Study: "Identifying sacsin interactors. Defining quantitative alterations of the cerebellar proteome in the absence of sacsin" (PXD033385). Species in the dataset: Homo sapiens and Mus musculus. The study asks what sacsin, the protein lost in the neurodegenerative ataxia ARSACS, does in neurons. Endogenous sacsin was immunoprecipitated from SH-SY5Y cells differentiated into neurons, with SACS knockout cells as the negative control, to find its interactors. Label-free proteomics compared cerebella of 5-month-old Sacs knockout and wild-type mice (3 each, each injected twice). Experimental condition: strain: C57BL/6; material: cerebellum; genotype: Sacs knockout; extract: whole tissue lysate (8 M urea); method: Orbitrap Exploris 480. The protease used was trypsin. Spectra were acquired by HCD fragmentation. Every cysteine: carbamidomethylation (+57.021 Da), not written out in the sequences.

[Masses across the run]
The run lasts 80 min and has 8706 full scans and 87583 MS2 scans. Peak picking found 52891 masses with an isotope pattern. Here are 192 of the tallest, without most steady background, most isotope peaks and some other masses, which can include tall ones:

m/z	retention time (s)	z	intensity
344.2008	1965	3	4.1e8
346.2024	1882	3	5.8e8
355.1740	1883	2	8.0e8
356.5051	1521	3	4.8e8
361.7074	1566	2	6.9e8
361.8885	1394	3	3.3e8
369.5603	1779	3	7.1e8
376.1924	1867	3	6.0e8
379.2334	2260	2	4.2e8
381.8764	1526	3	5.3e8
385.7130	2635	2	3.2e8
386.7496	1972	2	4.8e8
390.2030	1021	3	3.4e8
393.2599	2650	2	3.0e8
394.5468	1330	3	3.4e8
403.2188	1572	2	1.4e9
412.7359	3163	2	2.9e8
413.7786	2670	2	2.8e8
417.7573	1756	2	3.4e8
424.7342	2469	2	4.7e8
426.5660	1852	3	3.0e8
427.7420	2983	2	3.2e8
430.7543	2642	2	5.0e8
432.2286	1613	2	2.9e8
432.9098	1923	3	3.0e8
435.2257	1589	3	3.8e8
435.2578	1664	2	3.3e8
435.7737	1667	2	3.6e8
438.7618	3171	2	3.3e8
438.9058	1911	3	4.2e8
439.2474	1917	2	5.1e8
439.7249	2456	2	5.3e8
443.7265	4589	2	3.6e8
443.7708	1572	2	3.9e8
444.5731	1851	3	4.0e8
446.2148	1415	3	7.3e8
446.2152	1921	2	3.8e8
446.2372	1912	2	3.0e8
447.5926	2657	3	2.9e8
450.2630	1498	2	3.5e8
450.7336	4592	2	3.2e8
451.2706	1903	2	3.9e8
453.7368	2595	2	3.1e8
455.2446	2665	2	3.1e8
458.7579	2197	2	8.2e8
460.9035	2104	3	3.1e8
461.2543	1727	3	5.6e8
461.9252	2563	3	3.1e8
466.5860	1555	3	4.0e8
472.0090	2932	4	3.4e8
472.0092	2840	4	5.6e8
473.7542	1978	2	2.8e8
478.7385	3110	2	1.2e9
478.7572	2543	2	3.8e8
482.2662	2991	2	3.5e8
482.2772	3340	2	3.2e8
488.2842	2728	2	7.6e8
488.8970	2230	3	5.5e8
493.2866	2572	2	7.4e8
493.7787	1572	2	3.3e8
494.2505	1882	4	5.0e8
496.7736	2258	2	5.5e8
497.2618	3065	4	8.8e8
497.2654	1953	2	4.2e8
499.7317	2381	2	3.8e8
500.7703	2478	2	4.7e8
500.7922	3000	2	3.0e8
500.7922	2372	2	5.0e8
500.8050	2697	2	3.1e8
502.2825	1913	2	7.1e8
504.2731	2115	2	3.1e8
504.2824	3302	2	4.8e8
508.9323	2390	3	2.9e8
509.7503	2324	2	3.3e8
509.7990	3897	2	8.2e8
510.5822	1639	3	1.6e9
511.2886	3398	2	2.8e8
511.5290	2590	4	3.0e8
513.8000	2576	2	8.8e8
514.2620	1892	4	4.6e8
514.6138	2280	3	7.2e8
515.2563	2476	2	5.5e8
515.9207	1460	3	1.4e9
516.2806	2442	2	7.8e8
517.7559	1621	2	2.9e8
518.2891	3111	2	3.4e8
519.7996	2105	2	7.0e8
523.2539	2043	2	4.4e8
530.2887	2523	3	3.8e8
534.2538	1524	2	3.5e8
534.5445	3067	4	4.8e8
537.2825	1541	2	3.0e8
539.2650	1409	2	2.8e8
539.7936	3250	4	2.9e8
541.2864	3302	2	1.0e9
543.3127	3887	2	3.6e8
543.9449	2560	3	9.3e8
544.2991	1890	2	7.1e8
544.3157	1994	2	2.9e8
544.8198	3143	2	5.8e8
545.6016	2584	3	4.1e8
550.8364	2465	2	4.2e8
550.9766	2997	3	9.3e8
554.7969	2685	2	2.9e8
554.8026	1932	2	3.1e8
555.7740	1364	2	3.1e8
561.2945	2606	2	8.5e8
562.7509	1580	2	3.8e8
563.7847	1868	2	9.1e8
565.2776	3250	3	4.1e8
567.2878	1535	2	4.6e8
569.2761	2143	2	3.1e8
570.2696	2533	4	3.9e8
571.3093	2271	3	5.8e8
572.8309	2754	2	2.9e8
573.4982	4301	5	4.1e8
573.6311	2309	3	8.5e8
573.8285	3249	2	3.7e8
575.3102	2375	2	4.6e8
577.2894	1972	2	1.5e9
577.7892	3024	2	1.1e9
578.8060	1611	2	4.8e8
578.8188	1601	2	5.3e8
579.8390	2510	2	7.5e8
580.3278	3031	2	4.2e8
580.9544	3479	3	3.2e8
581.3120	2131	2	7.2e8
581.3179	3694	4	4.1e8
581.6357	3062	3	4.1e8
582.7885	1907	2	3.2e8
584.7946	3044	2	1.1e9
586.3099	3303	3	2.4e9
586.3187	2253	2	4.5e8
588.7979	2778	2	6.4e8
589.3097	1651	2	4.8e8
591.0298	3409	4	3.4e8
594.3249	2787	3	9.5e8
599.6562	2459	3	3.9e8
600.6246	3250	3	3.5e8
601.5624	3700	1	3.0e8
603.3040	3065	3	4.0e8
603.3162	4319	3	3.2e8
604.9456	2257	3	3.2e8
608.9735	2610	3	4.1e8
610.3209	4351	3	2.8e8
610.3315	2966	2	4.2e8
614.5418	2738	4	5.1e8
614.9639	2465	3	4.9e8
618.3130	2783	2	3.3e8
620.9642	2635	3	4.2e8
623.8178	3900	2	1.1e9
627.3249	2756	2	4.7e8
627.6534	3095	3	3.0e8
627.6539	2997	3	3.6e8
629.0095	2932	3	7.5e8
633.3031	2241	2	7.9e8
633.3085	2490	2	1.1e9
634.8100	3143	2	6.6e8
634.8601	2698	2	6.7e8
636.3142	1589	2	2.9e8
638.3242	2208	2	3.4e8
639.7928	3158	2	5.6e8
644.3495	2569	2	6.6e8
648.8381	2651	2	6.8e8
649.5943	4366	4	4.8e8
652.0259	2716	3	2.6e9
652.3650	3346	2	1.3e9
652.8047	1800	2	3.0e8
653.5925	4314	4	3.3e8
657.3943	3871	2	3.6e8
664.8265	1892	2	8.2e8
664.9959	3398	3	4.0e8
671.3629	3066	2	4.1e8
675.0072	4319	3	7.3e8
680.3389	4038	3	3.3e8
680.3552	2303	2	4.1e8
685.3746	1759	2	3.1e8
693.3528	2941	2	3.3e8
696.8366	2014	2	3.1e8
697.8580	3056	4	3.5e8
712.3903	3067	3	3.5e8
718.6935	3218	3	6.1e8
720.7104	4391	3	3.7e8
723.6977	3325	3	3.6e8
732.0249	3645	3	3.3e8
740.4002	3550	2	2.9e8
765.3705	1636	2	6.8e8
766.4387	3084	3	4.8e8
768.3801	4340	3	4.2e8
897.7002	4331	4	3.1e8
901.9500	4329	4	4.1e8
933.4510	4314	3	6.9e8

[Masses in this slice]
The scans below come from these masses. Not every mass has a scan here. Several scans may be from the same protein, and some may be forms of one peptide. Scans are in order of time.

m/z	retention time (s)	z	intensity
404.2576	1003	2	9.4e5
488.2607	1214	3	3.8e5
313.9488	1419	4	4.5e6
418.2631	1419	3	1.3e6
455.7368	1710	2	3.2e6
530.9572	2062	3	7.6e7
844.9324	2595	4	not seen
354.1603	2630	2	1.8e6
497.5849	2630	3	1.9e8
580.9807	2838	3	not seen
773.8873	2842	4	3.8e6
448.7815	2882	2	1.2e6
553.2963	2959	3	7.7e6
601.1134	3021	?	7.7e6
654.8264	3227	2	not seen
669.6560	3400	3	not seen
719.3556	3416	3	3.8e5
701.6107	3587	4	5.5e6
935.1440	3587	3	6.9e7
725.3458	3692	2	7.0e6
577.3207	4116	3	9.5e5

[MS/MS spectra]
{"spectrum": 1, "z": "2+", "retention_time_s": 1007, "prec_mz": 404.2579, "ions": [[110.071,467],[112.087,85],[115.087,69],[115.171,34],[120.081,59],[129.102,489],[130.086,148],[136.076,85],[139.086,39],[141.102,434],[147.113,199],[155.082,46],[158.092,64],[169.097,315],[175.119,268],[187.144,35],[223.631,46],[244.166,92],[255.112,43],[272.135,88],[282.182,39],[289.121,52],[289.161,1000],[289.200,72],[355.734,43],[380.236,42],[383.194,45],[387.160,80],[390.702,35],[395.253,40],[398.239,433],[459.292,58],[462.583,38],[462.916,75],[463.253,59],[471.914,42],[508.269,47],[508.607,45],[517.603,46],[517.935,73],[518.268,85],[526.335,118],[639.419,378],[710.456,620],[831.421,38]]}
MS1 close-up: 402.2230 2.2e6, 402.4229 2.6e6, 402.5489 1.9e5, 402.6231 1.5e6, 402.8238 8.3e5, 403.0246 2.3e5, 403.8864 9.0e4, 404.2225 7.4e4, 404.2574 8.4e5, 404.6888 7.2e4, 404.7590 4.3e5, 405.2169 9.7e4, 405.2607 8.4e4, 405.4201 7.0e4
Annotated peaks:
y1-H2O+ 129.102
y1-NH3+ 130.086
a2+ 141.102
y1+ 147.113
internal PG 155.082
b2+ 169.097
y2+ 244.166
b3+ 282.182
y7++ 355.734
parent-H2O++ 395.253
y4+ 398.239
y5+ 526.335
y6+ 639.419
y7+ 710.456
Sequence: PALKPGPK (99%)

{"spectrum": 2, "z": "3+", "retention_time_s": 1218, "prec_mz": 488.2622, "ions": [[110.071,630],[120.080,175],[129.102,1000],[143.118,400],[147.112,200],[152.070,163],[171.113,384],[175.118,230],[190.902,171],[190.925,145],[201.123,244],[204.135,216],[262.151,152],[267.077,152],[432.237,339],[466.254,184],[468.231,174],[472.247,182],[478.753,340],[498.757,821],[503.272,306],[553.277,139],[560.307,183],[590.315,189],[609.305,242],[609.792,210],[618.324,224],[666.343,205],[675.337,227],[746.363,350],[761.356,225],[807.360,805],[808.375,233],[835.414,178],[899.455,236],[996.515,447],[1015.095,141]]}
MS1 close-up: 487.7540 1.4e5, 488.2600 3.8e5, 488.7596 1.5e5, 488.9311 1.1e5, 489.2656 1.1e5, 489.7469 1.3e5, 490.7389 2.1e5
Annotated peaks: none made
Sequence: no confident match

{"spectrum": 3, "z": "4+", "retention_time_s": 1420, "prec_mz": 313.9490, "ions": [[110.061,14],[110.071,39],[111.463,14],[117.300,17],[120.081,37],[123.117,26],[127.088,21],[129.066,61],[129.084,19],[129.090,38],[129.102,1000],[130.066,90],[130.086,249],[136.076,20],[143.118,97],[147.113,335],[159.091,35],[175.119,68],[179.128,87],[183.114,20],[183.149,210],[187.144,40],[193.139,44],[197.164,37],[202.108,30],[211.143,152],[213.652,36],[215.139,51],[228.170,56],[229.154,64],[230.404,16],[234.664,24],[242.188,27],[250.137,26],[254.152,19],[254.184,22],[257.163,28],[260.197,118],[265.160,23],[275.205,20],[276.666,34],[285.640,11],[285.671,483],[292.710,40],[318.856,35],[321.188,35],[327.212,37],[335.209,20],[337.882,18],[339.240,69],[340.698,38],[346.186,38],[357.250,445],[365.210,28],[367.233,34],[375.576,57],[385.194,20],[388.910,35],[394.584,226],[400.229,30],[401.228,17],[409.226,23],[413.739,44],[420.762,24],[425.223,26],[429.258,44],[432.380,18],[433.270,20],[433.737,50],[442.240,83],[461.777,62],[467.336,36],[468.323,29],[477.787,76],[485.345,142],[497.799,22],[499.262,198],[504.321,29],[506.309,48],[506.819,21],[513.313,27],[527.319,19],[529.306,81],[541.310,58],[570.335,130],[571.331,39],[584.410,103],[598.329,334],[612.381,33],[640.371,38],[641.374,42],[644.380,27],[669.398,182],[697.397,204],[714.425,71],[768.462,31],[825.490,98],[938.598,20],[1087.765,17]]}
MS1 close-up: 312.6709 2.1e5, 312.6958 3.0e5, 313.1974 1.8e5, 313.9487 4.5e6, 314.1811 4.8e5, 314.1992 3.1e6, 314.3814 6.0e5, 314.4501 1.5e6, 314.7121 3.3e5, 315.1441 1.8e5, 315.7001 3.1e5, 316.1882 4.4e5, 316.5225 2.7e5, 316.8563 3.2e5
Annotated peaks:
b2+ 129.066
y1-H2O+ 129.102
y1-NH3+ 130.086
y1+ 147.113
y3++ 179.128
y4-NH3++ 234.664
y2-H2O+ 242.188
y2+ 260.197
y5++ 292.710
internal GIR 327.212
y9+++ 337.882
y3-H2O+ 339.240
y3+ 357.250
y10+++ 375.576
y11+++ 394.584
internal GIRD 442.240
y4-H2O+ 467.336
y4-NH3+ 468.323
y4+ 485.345
y5+ 584.410
Sequence: AGIRDGVVKPLK (99%)

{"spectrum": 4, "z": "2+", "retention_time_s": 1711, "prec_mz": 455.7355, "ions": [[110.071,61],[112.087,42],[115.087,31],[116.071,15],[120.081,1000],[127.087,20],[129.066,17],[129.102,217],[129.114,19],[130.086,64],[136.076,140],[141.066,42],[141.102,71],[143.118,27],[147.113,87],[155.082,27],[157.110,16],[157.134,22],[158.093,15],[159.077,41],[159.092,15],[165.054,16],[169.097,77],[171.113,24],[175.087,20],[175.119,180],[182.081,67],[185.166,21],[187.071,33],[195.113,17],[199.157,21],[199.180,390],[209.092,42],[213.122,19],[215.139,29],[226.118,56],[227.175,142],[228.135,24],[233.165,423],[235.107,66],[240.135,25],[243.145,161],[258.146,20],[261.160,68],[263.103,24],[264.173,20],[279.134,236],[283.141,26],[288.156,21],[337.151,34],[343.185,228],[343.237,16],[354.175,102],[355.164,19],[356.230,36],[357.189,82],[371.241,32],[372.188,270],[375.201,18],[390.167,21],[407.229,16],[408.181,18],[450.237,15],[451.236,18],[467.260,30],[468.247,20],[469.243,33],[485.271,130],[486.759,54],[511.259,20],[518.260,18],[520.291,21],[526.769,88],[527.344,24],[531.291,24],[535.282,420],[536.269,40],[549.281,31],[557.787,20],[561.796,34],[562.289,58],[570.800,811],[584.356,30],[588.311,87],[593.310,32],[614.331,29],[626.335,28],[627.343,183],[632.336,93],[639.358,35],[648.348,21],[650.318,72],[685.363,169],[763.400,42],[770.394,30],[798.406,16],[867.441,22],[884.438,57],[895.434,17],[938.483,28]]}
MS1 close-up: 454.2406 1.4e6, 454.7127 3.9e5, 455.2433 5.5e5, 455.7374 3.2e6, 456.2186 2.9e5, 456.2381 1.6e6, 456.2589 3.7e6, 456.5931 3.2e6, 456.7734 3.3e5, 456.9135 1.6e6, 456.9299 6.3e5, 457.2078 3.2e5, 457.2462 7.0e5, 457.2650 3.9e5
Annotated peaks:
imm(F) 120.081
imm(Y) 136.076
y1+ 182.081
a2+ 233.165
b2-H2O+ 243.145
b2+ 261.160
y2+ 279.134
internal NKE-H2O 354.175
internal LNK 356.230
b3-H2O+ 357.189
internal NKE 372.188
b3+ 375.201
y3-H2O+ 390.167
y3+ 408.181
internal NKEP 469.243
internal LNKE 485.271
y4-H2O+ 518.260
y4+ 536.269
b5-H2O+ 614.331
b5+ 632.336
y5+ 650.318
y6+ 763.400
Sequence: FLNKEPY (99%)

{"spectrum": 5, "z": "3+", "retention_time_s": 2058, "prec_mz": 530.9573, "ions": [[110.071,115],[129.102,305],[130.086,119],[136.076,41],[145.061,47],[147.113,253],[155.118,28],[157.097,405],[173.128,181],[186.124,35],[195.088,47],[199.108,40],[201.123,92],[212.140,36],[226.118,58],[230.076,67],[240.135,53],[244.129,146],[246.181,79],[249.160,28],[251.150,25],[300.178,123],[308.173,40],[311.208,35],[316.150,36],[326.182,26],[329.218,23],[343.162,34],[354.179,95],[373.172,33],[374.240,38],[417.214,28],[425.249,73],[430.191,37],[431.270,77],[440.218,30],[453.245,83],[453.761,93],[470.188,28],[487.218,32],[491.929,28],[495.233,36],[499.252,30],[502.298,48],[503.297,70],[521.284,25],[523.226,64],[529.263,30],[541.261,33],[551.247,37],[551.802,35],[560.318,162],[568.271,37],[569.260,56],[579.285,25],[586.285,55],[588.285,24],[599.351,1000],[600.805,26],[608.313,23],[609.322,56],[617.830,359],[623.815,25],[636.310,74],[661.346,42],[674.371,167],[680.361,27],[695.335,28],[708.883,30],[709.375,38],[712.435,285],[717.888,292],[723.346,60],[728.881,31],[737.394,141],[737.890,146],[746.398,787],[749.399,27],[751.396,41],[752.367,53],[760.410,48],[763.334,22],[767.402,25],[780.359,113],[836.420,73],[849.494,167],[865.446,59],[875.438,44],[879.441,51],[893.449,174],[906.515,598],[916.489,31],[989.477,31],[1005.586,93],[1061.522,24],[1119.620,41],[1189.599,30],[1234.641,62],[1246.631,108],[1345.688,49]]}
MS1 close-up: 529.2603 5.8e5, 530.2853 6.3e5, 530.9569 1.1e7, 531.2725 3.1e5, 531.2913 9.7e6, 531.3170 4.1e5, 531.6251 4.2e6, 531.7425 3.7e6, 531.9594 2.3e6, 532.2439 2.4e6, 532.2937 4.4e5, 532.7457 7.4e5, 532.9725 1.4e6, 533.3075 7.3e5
Annotated peaks:
imm(H) 110.071
a2+ 129.102
y1-NH3+ 130.086
internal GS 145.061
y1+ 147.113
b2+ 157.097
internal SL-CO 173.128
internal GH 195.088
internal SL 201.123
b3-H2O+ 226.118
internal DN 230.076
b3+ 244.129
y2+ 246.181
internal HL 251.150
y7++ 300.178
internal GHL 308.173
internal SLD 316.150
internal LDN 343.162
internal PAGGA 354.179
internal GSLD 373.172
y4+ 374.240
y9++ 425.249
internal SLDN 430.191
b9++ 440.218
internal PAGGAV 453.245
y10++ 453.761
y6+ 502.298
y11++ 503.297
y12-NH3++ 551.802
y12++ 560.318
b6-H2O+ 568.271
b6-NH3+ 569.260
b6+ 586.285
y7+ 599.351
b13-NH3++ 600.805
b13++ 609.322
y13++ 617.830
y14++ 674.371
y15-H2O++ 708.883
y15-NH3++ 709.375
y8+ 712.435
y15++ 717.888
y16-H2O++ 737.394
y16-NH3++ 737.890
y16++ 746.398
y9+ 849.494
y10+ 906.515
y11+ 1005.586
y12+ 1119.620
b15+ 1345.688
Sequence: VGSLDNVGHLPAGGAVK (99%)

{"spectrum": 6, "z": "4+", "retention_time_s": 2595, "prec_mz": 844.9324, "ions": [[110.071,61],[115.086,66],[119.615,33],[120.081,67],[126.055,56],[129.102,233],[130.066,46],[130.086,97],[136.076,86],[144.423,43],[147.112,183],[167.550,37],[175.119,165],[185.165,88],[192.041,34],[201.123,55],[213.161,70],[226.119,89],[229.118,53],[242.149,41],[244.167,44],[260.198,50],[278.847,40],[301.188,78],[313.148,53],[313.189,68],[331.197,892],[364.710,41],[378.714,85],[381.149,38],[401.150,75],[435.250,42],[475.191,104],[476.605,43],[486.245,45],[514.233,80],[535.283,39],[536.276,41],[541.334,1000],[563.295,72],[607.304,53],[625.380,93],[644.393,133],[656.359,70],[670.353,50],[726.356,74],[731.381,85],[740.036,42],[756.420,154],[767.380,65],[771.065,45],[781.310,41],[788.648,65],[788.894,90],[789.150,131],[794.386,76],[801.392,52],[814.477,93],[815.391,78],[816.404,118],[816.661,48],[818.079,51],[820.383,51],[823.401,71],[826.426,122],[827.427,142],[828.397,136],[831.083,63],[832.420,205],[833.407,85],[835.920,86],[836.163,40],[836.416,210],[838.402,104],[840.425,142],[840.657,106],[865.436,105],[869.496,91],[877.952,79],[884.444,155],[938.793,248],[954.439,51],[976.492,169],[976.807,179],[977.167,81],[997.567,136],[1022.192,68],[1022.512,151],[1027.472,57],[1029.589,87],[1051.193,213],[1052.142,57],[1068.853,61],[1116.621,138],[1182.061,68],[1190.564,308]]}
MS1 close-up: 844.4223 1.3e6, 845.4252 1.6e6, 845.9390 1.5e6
Annotated peaks:
y1-H2O+ 129.102
y1-NH3+ 130.086
y1+ 147.112
internal QPS 313.148
b5++ 313.189
b6++ 378.714
b7++ 435.250
y6+ 536.276
y7+ 607.304
b5+ 625.380
b6+ 756.420
y9-NH3+ 815.391
y9+ 832.420
parent-H2O++++ 840.425
parent-NH3++++ 840.657
b7+ 869.496
y19++ 976.492
b8+ 997.567
y23-NH3++ 1182.061
y23++ 1190.564
Sequence: QRLQVMIQPSEDIVRPENGPEQPQAGSSASK (90%)

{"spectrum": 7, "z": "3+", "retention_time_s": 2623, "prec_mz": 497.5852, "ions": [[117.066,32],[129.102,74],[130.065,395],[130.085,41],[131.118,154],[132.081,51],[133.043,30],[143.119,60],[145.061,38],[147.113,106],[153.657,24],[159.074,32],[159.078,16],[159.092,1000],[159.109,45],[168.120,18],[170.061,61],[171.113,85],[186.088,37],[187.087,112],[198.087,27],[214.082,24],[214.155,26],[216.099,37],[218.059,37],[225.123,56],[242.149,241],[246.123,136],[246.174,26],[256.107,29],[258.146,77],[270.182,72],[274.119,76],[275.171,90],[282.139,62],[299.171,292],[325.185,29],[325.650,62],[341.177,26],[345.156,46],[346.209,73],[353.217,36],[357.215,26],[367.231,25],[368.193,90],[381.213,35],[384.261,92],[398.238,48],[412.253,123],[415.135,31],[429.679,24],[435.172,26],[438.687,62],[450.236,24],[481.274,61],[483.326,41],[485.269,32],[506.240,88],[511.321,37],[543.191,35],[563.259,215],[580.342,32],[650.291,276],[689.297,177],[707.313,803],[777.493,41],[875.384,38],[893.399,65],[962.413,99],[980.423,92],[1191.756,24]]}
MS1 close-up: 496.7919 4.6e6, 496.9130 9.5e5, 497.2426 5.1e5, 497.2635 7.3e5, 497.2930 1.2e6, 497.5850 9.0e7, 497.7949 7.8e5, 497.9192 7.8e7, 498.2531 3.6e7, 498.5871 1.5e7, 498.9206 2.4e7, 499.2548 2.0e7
Annotated peaks:
internal GS-CO 117.066
y1-H2O+ 129.102
y1-NH3+ 130.085
imm(C(cam)) 133.043
internal GI-CO 143.119
internal GS 145.061
y1+ 147.113
imm(W) 159.092
internal GI 171.113
internal QG 186.088
a2+ 214.155
internal GC 218.059
b2-NH3+ 225.123
b2+ 242.149
internal SW-CO 246.123
internal SW-H2O 256.107
y2-NH3+ 258.146
internal GIV 270.182
internal SW 274.119
y2+ 275.171
b3+ 299.171
y6++ 325.650
y7-H2O++ 345.156
y3+ 346.209
internal GIVS 357.215
a4+ 384.261
internal QGIV 398.238
b4+ 412.253
y8-NH3++ 438.687
a5+ 483.326
y4+ 506.240
b5+ 511.321
y5+ 563.259
b6-H2O+ 580.342
y6+ 650.291
y7-H2O+ 689.297
y7+ 707.313
y8-H2O+ 875.384
y8+ 893.399
y9-H2O+ 962.413
y9+ 980.423
Sequence: LQGIVSWGSGCAQK (99%)

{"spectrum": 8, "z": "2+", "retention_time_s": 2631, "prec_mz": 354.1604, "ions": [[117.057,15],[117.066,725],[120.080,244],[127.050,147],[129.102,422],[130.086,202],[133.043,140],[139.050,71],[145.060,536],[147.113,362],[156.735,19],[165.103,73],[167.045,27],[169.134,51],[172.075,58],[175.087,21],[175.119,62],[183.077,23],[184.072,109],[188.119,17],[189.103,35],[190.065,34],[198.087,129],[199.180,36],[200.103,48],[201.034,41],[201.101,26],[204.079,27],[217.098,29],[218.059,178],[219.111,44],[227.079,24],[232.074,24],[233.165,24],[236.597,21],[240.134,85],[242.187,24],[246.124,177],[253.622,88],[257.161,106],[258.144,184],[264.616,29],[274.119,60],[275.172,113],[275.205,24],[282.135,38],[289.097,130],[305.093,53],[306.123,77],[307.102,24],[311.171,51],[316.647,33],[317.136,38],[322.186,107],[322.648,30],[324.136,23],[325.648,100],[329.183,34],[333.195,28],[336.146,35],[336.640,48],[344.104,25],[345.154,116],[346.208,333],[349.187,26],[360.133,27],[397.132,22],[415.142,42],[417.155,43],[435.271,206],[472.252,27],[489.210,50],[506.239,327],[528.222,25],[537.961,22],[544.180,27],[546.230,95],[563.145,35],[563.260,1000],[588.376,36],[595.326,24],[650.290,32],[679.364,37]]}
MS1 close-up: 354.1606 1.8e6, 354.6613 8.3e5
Against scan 7, this peptide measures about 783.43 Da lighter. The two peak together, so the shorter may have broken off the longer in the ion source. The peaks in common include that scan's y1+, y2+, y3+, y4+, y5+, y6+ and y6++.
Annotated peaks:
a2+ 117.066
b2-H2O+ 127.050
y1-H2O+ 129.102
y1-NH3+ 130.086
imm(C(cam)) 133.043
b2+ 145.060
y1+ 147.113
b3-H2O+ 184.072
internal GC-CO 190.065
internal AQ 200.103
internal CA-CO 204.079
internal GC 218.059
internal CA 232.074
y4++ 253.622
y2-H2O+ 257.161
y2-NH3+ 258.144
y2+ 275.172
y5++ 282.135
internal GCA 289.097
internal SGC 305.093
y6-H2O++ 316.647
y6-NH3++ 317.136
y6++ 325.648
y3-NH3+ 329.183
b4-H2O+ 344.104
parent-H2O++ 345.154
y3+ 346.208
internal CAQ 360.133
b5-H2O+ 415.142
internal GCAQ 417.155
y4-NH3+ 489.210
y4+ 506.239
b6-NH3+ 544.180
y5-NH3+ 546.230
y5+ 563.260
y6+ 650.290
Sequence: GSGCAQK (99%)

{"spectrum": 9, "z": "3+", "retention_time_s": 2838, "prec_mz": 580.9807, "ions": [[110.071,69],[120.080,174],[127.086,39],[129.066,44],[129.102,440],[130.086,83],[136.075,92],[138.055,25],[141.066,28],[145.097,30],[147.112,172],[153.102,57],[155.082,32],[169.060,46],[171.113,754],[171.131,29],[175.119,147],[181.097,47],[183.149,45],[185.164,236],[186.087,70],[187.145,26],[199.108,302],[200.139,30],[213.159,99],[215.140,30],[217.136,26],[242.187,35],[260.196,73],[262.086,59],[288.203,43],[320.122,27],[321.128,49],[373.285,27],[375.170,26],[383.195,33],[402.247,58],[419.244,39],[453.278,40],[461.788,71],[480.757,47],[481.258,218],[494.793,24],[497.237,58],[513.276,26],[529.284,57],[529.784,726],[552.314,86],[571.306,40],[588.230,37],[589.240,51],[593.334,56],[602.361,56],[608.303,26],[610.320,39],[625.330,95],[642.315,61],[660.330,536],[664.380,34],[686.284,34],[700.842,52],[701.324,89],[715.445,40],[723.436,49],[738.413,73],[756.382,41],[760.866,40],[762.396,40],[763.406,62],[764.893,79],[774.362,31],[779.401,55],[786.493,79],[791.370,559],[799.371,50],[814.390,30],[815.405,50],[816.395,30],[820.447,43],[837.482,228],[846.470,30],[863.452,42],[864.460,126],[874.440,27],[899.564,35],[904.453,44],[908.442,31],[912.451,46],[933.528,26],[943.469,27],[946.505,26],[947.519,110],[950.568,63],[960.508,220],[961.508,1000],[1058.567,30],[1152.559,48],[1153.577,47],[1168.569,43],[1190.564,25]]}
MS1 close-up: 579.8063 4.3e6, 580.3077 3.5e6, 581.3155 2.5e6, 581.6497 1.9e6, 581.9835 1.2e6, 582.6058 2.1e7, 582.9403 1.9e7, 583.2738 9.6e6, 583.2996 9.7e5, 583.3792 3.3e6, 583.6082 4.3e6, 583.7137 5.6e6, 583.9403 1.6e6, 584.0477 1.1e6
Annotated peaks:
b3++ 171.131
y1+ 175.119
a2+ 185.164
b2+ 213.159
y2+ 288.203
internal PLGD 383.195
y3+ 402.247
b8++ 419.244
internal PLGDN 497.237
y4-H2O+ 513.276
internal PLGDNL 610.320
y5-H2O+ 642.315
y5+ 660.330
y12++ 700.842
b7+ 723.436
y13-NH3++ 756.382
y13++ 764.893
y6+ 791.370
b8-NH3+ 820.447
b8+ 837.482
y7+ 904.453
b9-NH3+ 933.528
b9+ 950.568
Sequence: VLKPLGDNLMEENIR (99%)

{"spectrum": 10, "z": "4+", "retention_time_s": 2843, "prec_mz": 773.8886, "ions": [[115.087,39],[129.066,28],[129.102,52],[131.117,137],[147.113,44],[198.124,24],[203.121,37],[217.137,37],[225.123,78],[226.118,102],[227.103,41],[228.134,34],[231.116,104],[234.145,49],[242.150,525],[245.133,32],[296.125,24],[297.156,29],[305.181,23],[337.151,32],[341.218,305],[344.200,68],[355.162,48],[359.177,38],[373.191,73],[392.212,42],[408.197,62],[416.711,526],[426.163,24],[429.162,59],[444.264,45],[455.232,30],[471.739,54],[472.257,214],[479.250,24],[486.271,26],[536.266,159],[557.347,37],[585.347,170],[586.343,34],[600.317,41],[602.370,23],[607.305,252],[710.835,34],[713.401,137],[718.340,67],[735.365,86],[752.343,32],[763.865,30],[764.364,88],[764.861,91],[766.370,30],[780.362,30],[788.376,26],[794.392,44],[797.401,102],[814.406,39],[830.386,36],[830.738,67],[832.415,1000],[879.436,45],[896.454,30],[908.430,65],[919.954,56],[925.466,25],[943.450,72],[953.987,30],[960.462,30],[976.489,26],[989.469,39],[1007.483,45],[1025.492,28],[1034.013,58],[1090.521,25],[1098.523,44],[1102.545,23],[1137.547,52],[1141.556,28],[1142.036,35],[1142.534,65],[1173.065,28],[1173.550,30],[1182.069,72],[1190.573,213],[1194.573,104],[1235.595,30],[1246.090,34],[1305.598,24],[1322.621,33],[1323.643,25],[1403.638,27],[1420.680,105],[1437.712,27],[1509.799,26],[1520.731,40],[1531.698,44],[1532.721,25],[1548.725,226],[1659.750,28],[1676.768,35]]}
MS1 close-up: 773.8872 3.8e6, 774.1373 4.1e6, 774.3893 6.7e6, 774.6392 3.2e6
Against scan 6, the neutral mass is about 284.18 Da lighter. Recurring here: that scan's y1+, y6+, y7+, y9+, y19++ and y23++. Shifted by that mass: that scan's b6+ to 472.257 (b4+ here), b8+ to 713.401 (b6+ here).
Annotated peaks:
internal AG 129.066
y1-H2O+ 129.102
y1+ 147.113
internal QP-CO 198.124
internal VM-CO 203.121
internal MI-CO 217.137
b2-NH3+ 225.123
internal QP 226.118
internal PE 227.103
internal QV 228.134
internal VM 231.116
y2+ 234.145
b2+ 242.150
internal MI 245.133
internal PQA 297.156
y3+ 305.181
internal PEQ-H2O 337.151
b3+ 341.218
internal VMI 344.200
internal PEQ 355.162
y8-H2O++ 359.177
internal MIQ 373.191
y4+ 392.212
y9-NH3++ 408.197
y9++ 416.711
internal PSED 429.162
a4+ 444.264
b4-NH3+ 455.232
y10-H2O++ 471.739
b4+ 472.257
y5+ 479.250
y6+ 536.266
a5+ 557.347
b5+ 585.347
y7+ 607.305
b6+ 713.401
y8-NH3+ 718.340
y8+ 735.365
y9-H2O+ 814.406
y9+ 832.415
y18++ 919.954
b16++ 925.466
y10-NH3+ 943.450
b17++ 953.987
y10+ 960.462
y19++ 976.489
y20-NH3++ 1025.492
y20++ 1034.013
y21++ 1098.523
b10+ 1141.556
y22++ 1142.036
y22++ iso1 1142.534
y23-NH3++ 1182.069
y23++ 1190.573
y24-NH3++ 1246.090
b13+ 1509.799
Sequence: LQVMIQPSEDIVRPENGPEQPQAGSSASK (99%)

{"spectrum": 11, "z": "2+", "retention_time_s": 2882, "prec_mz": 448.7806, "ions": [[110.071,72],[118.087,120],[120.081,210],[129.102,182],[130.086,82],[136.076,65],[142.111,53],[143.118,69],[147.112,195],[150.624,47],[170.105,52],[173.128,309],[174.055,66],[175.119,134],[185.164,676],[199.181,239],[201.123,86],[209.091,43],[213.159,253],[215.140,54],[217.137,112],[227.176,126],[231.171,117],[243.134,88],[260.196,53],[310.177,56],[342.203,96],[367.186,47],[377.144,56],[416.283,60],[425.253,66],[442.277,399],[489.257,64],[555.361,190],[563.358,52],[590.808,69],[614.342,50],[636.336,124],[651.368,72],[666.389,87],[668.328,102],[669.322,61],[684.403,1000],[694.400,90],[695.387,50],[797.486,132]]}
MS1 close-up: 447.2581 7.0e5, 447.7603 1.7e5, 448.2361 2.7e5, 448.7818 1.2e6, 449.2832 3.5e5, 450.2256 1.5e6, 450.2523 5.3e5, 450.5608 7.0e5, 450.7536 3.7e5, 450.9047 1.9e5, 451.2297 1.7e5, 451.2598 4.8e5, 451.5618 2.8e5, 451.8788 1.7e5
Annotated peaks:
y1+ 175.119
a2+ 185.164
b2+ 213.159
internal IE-CO 215.140
internal IE 243.134
b3+ 342.203
y4-NH3+ 425.253
y4+ 442.277
y5+ 555.361
y6-H2O+ 666.389
y6+ 684.403
y7+ 797.486
Sequence: VIELPGIR (99%)

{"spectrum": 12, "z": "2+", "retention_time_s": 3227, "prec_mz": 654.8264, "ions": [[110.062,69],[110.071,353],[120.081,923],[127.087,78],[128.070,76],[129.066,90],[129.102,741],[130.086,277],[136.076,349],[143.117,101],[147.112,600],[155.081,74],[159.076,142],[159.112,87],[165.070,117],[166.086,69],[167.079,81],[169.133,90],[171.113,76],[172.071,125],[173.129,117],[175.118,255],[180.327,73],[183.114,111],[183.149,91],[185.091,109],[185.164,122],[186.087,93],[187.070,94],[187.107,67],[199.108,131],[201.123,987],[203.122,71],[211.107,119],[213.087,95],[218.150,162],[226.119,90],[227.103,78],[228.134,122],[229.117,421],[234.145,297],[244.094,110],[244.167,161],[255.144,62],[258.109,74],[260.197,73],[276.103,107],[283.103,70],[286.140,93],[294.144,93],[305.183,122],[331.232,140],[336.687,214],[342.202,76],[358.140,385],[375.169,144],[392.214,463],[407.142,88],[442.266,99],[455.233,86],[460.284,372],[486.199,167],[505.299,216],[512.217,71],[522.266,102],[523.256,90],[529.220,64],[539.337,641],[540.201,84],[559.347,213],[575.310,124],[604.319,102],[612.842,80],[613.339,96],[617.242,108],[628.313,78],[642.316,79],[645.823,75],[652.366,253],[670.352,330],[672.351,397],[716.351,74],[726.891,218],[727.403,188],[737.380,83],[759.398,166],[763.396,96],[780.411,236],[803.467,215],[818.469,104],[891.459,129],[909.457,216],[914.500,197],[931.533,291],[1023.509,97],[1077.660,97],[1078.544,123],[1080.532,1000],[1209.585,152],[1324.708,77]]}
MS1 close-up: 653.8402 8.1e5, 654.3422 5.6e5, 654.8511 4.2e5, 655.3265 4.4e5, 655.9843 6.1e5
Annotated peaks:
imm(F) 120.081
y1-H2O+ 129.102
y1-NH3+ 130.086
y1+ 147.112
a2+ 201.123
b2-H2O+ 211.107
b2+ 229.117
y2+ 234.145
b3+ 286.140
y3+ 305.183
y4+ 392.214
y8++ 455.233
y5+ 505.299
b5+ 529.220
parent-H2O++ 645.823
y6+ 652.366
y7-NH3+ 763.396
y7+ 780.411
y8-H2O+ 891.459
y8+ 909.457
y9+ 1023.509
y10+ 1080.532
y11+ 1209.585
Sequence: VEGNEQFISASK (99%)

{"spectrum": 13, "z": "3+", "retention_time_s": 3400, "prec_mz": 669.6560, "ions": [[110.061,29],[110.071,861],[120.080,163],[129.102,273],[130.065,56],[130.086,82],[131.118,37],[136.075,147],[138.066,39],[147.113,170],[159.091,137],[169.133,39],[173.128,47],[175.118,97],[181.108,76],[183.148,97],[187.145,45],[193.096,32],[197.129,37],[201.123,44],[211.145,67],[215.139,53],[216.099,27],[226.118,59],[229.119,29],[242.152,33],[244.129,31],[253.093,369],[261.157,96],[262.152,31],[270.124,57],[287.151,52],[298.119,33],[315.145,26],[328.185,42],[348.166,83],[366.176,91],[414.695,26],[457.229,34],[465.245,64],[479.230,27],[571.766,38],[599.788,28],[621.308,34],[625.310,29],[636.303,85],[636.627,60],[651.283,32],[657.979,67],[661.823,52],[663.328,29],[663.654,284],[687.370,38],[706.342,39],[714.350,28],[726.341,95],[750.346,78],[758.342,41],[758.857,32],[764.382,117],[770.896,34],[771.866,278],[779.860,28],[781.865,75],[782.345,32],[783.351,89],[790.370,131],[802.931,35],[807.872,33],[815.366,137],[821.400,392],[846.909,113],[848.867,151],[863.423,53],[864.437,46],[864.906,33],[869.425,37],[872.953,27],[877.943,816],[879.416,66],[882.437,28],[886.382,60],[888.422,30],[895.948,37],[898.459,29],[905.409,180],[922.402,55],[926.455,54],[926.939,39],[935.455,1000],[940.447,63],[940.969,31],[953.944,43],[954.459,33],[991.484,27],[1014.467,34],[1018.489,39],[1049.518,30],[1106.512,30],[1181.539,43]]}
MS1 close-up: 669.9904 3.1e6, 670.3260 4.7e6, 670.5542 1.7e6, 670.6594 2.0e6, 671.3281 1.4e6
Annotated peaks:
imm(H) 110.071
imm(F) 120.080
imm(Y) 136.075
imm(W) 159.091
y1+ 175.118
internal DL-CO 201.123
internal DL 229.119
b2+ 253.093
internal GAW 315.145
internal DLV 328.185
b3-H2O+ 348.166
b3+ 366.176
b4+ 465.245
y10++ 599.788
parent-H2O+++ 663.654
y12++ 706.342
y7+ 764.382
y13++ 771.866
b14++ 807.872
y14++ 821.400
y15-NH3++ 869.425
y15++ 877.943
y8+ 879.416
y16-H2O++ 926.455
y16-NH3++ 926.939
y16++ 935.455
y9-NH3+ 1018.489
y10-NH3+ 1181.539
Sequence: HDLVMNVYRDGAWGAFR (99%)

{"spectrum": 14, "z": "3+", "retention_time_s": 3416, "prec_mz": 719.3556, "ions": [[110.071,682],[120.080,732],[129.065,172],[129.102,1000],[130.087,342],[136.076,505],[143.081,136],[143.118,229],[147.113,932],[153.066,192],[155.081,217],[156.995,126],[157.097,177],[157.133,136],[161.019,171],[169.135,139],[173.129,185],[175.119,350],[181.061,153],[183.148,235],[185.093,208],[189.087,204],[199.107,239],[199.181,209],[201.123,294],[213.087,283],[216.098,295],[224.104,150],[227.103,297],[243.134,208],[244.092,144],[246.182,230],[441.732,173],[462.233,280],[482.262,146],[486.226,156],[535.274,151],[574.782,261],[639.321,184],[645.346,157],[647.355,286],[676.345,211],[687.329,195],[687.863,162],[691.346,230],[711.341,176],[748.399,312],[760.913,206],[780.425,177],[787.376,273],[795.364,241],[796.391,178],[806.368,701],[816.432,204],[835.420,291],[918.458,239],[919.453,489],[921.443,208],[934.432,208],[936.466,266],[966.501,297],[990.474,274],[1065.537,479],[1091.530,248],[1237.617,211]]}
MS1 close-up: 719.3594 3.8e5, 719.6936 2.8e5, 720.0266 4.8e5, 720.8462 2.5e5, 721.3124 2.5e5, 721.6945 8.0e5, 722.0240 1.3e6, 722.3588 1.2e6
Annotated peaks:
imm(F) 120.080
y1-H2O+ 129.102
y1-NH3+ 130.087
y1+ 147.113
y3+ 462.233
b10-H2O++ 574.782
b5+ 647.355
b6+ 748.399
y6+ 806.368
b7+ 835.420
b8-H2O+ 918.458
y7+ 919.453
b8+ 936.466
y8+ 990.474
b9+ 1065.537
y9+ 1091.530
b11+ 1237.617
Sequence: RTFLETSTETALTNEWEK (99%)

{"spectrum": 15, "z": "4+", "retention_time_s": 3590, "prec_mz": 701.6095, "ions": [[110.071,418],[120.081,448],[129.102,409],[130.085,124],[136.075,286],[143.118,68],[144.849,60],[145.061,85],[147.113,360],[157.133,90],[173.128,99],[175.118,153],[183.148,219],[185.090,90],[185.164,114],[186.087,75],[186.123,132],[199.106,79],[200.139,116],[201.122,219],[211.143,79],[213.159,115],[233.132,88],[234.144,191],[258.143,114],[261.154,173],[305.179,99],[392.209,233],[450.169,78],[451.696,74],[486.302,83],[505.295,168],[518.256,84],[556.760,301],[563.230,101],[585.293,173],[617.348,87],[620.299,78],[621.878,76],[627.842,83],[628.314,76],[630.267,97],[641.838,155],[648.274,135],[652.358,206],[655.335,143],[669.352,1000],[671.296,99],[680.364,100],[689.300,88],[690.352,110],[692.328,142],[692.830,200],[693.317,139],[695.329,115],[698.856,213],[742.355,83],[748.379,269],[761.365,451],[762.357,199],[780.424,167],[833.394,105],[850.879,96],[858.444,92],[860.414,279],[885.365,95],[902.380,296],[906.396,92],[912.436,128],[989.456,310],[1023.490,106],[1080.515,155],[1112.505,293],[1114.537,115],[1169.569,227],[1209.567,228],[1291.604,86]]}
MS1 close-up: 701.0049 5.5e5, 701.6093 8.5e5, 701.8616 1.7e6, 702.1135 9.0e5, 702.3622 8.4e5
Against scan 12, this peptide measures about 1494.77 Da heavier. Recurring here: scan 12's y3+, y4+, y5+, y6+, y7+, y9+, y10+ and y11+.
Annotated peaks:
imm(F) 120.081
y1-H2O+ 129.102
y1-NH3+ 130.085
b2+ 145.061
y1+ 147.113
y2+ 234.144
b3+ 258.143
y3+ 305.179
y4+ 392.209
y5+ 505.295
internal EQFI 518.256
b11++ 585.293
b12++ 641.838
y6+ 652.358
b13-NH3++ 690.352
b13++ 698.856
b14++ 748.379
y14++ 761.365
y7+ 780.424
y9+ 1023.490
y10+ 1080.515
b11+ 1169.569
y11+ 1209.567
y12-NH3+ 1291.604
Sequence: SGIQVRLGEDNINVVEGNEQFISASK (99%)

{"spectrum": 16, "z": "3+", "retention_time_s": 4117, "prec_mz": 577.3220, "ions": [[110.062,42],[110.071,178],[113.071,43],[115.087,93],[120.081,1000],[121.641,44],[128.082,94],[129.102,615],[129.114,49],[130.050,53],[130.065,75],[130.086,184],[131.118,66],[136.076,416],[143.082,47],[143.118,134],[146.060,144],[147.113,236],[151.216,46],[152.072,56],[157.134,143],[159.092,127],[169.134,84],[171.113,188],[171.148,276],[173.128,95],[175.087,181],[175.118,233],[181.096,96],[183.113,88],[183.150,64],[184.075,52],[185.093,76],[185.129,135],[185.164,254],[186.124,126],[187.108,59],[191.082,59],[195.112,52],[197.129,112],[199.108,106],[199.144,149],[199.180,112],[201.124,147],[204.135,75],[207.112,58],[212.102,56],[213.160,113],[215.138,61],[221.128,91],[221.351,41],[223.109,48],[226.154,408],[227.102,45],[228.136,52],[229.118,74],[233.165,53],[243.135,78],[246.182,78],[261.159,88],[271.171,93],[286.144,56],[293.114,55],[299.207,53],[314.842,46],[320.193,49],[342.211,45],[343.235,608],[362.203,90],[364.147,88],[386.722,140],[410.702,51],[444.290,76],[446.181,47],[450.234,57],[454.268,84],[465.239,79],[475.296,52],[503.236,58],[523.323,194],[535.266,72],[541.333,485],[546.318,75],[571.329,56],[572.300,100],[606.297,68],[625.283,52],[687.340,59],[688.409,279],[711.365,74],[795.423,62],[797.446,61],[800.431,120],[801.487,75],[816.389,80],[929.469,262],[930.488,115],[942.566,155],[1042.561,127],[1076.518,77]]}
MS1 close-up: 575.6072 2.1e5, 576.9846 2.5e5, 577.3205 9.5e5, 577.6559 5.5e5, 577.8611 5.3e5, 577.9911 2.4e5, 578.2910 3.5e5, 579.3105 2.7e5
Annotated peaks:
imm(F) 120.081
a2+ 143.118
imm(W) 159.092
b2+ 171.113
y2+ 246.182
b5++ 271.171
b3+ 299.207
y3+ 343.235
b8++ 465.239
b5-H2O+ 523.323
b5+ 541.333
y6+ 688.409
b7+ 800.431
y7+ 801.487
b8+ 929.469
b9+ 1042.561
Sequence: IGKLEGW(ox)ELFPTPKV (70%)

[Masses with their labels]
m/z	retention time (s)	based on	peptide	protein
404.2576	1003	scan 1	PALKPGPK	Map4
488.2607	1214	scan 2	not assigned	-
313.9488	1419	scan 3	AGIRDGVVKPLK	Fasn
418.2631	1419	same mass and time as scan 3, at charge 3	AGIRDGVVKPLK	Fasn
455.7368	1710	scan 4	FLNKEPY	Ctsa
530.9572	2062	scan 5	VGSLDNVGHLPAGGAVK	Map4
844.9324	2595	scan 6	QRLQVMIQPSEDIVRPENGPEQPQAGSSASK	Slc6a1
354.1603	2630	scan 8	GSGCAQK	PRSS1 of Bos taurus, a contaminant
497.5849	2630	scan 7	LQGIVSWGSGCAQK	PRSS1 of Bos taurus, a contaminant
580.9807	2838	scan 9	VLKPLGDNLMEENIR	Atl2
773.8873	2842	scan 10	LQVMIQPSEDIVRPENGPEQPQAGSSASK	Slc6a1
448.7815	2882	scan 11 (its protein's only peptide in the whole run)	VIELPGIR	Usp11 (rests on one peptide)
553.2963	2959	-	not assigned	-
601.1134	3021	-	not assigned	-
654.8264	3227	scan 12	VEGNEQFISASK	PRSS1 of Bos taurus, a contaminant
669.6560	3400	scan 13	HDLVMNVYRDGAWGAFR	Fasn
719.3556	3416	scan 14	RTFLETSTETALTNEWEK	Epb41l3
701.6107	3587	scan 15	SGIQVRLGEDNINVVEGNEQFISASK	PRSS1 of Bos taurus, a contaminant
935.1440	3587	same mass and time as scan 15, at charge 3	SGIQVRLGEDNINVVEGNEQFISASK	PRSS1 of Bos taurus, a contaminant
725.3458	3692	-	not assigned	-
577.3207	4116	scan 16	IGKLEGW(ox)ELFPTPKV (uncertain)	Ndufa11, if the peptide is right

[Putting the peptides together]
- Scans 1 and 5: 2 peptides of Microtubule-associated protein 4 (Map4, P27546). These scans cover residues 768-775 and 1044-1060 of its 1125 residues.
- Scans 3 and 13: 2 peptides of Fatty acid synthase (Fasn, P19096). These scans cover residues 1492-1508 and 1809-1820 of its 2504 residues.
- Scans 6 and 10: 2 peptides of Sodium- and chloride-dependent GABA transporter 1 (Slc6a1, P31648). These scans cover residues 565-595 of its 599 residues.
- Scans 7, 8, 12 and 15: 4 peptides of Serine protease 1 (PRSS1, P00760, Bos taurus), a common contaminant. These scans cover residues 67-92 and 210-223 of its 246 residues.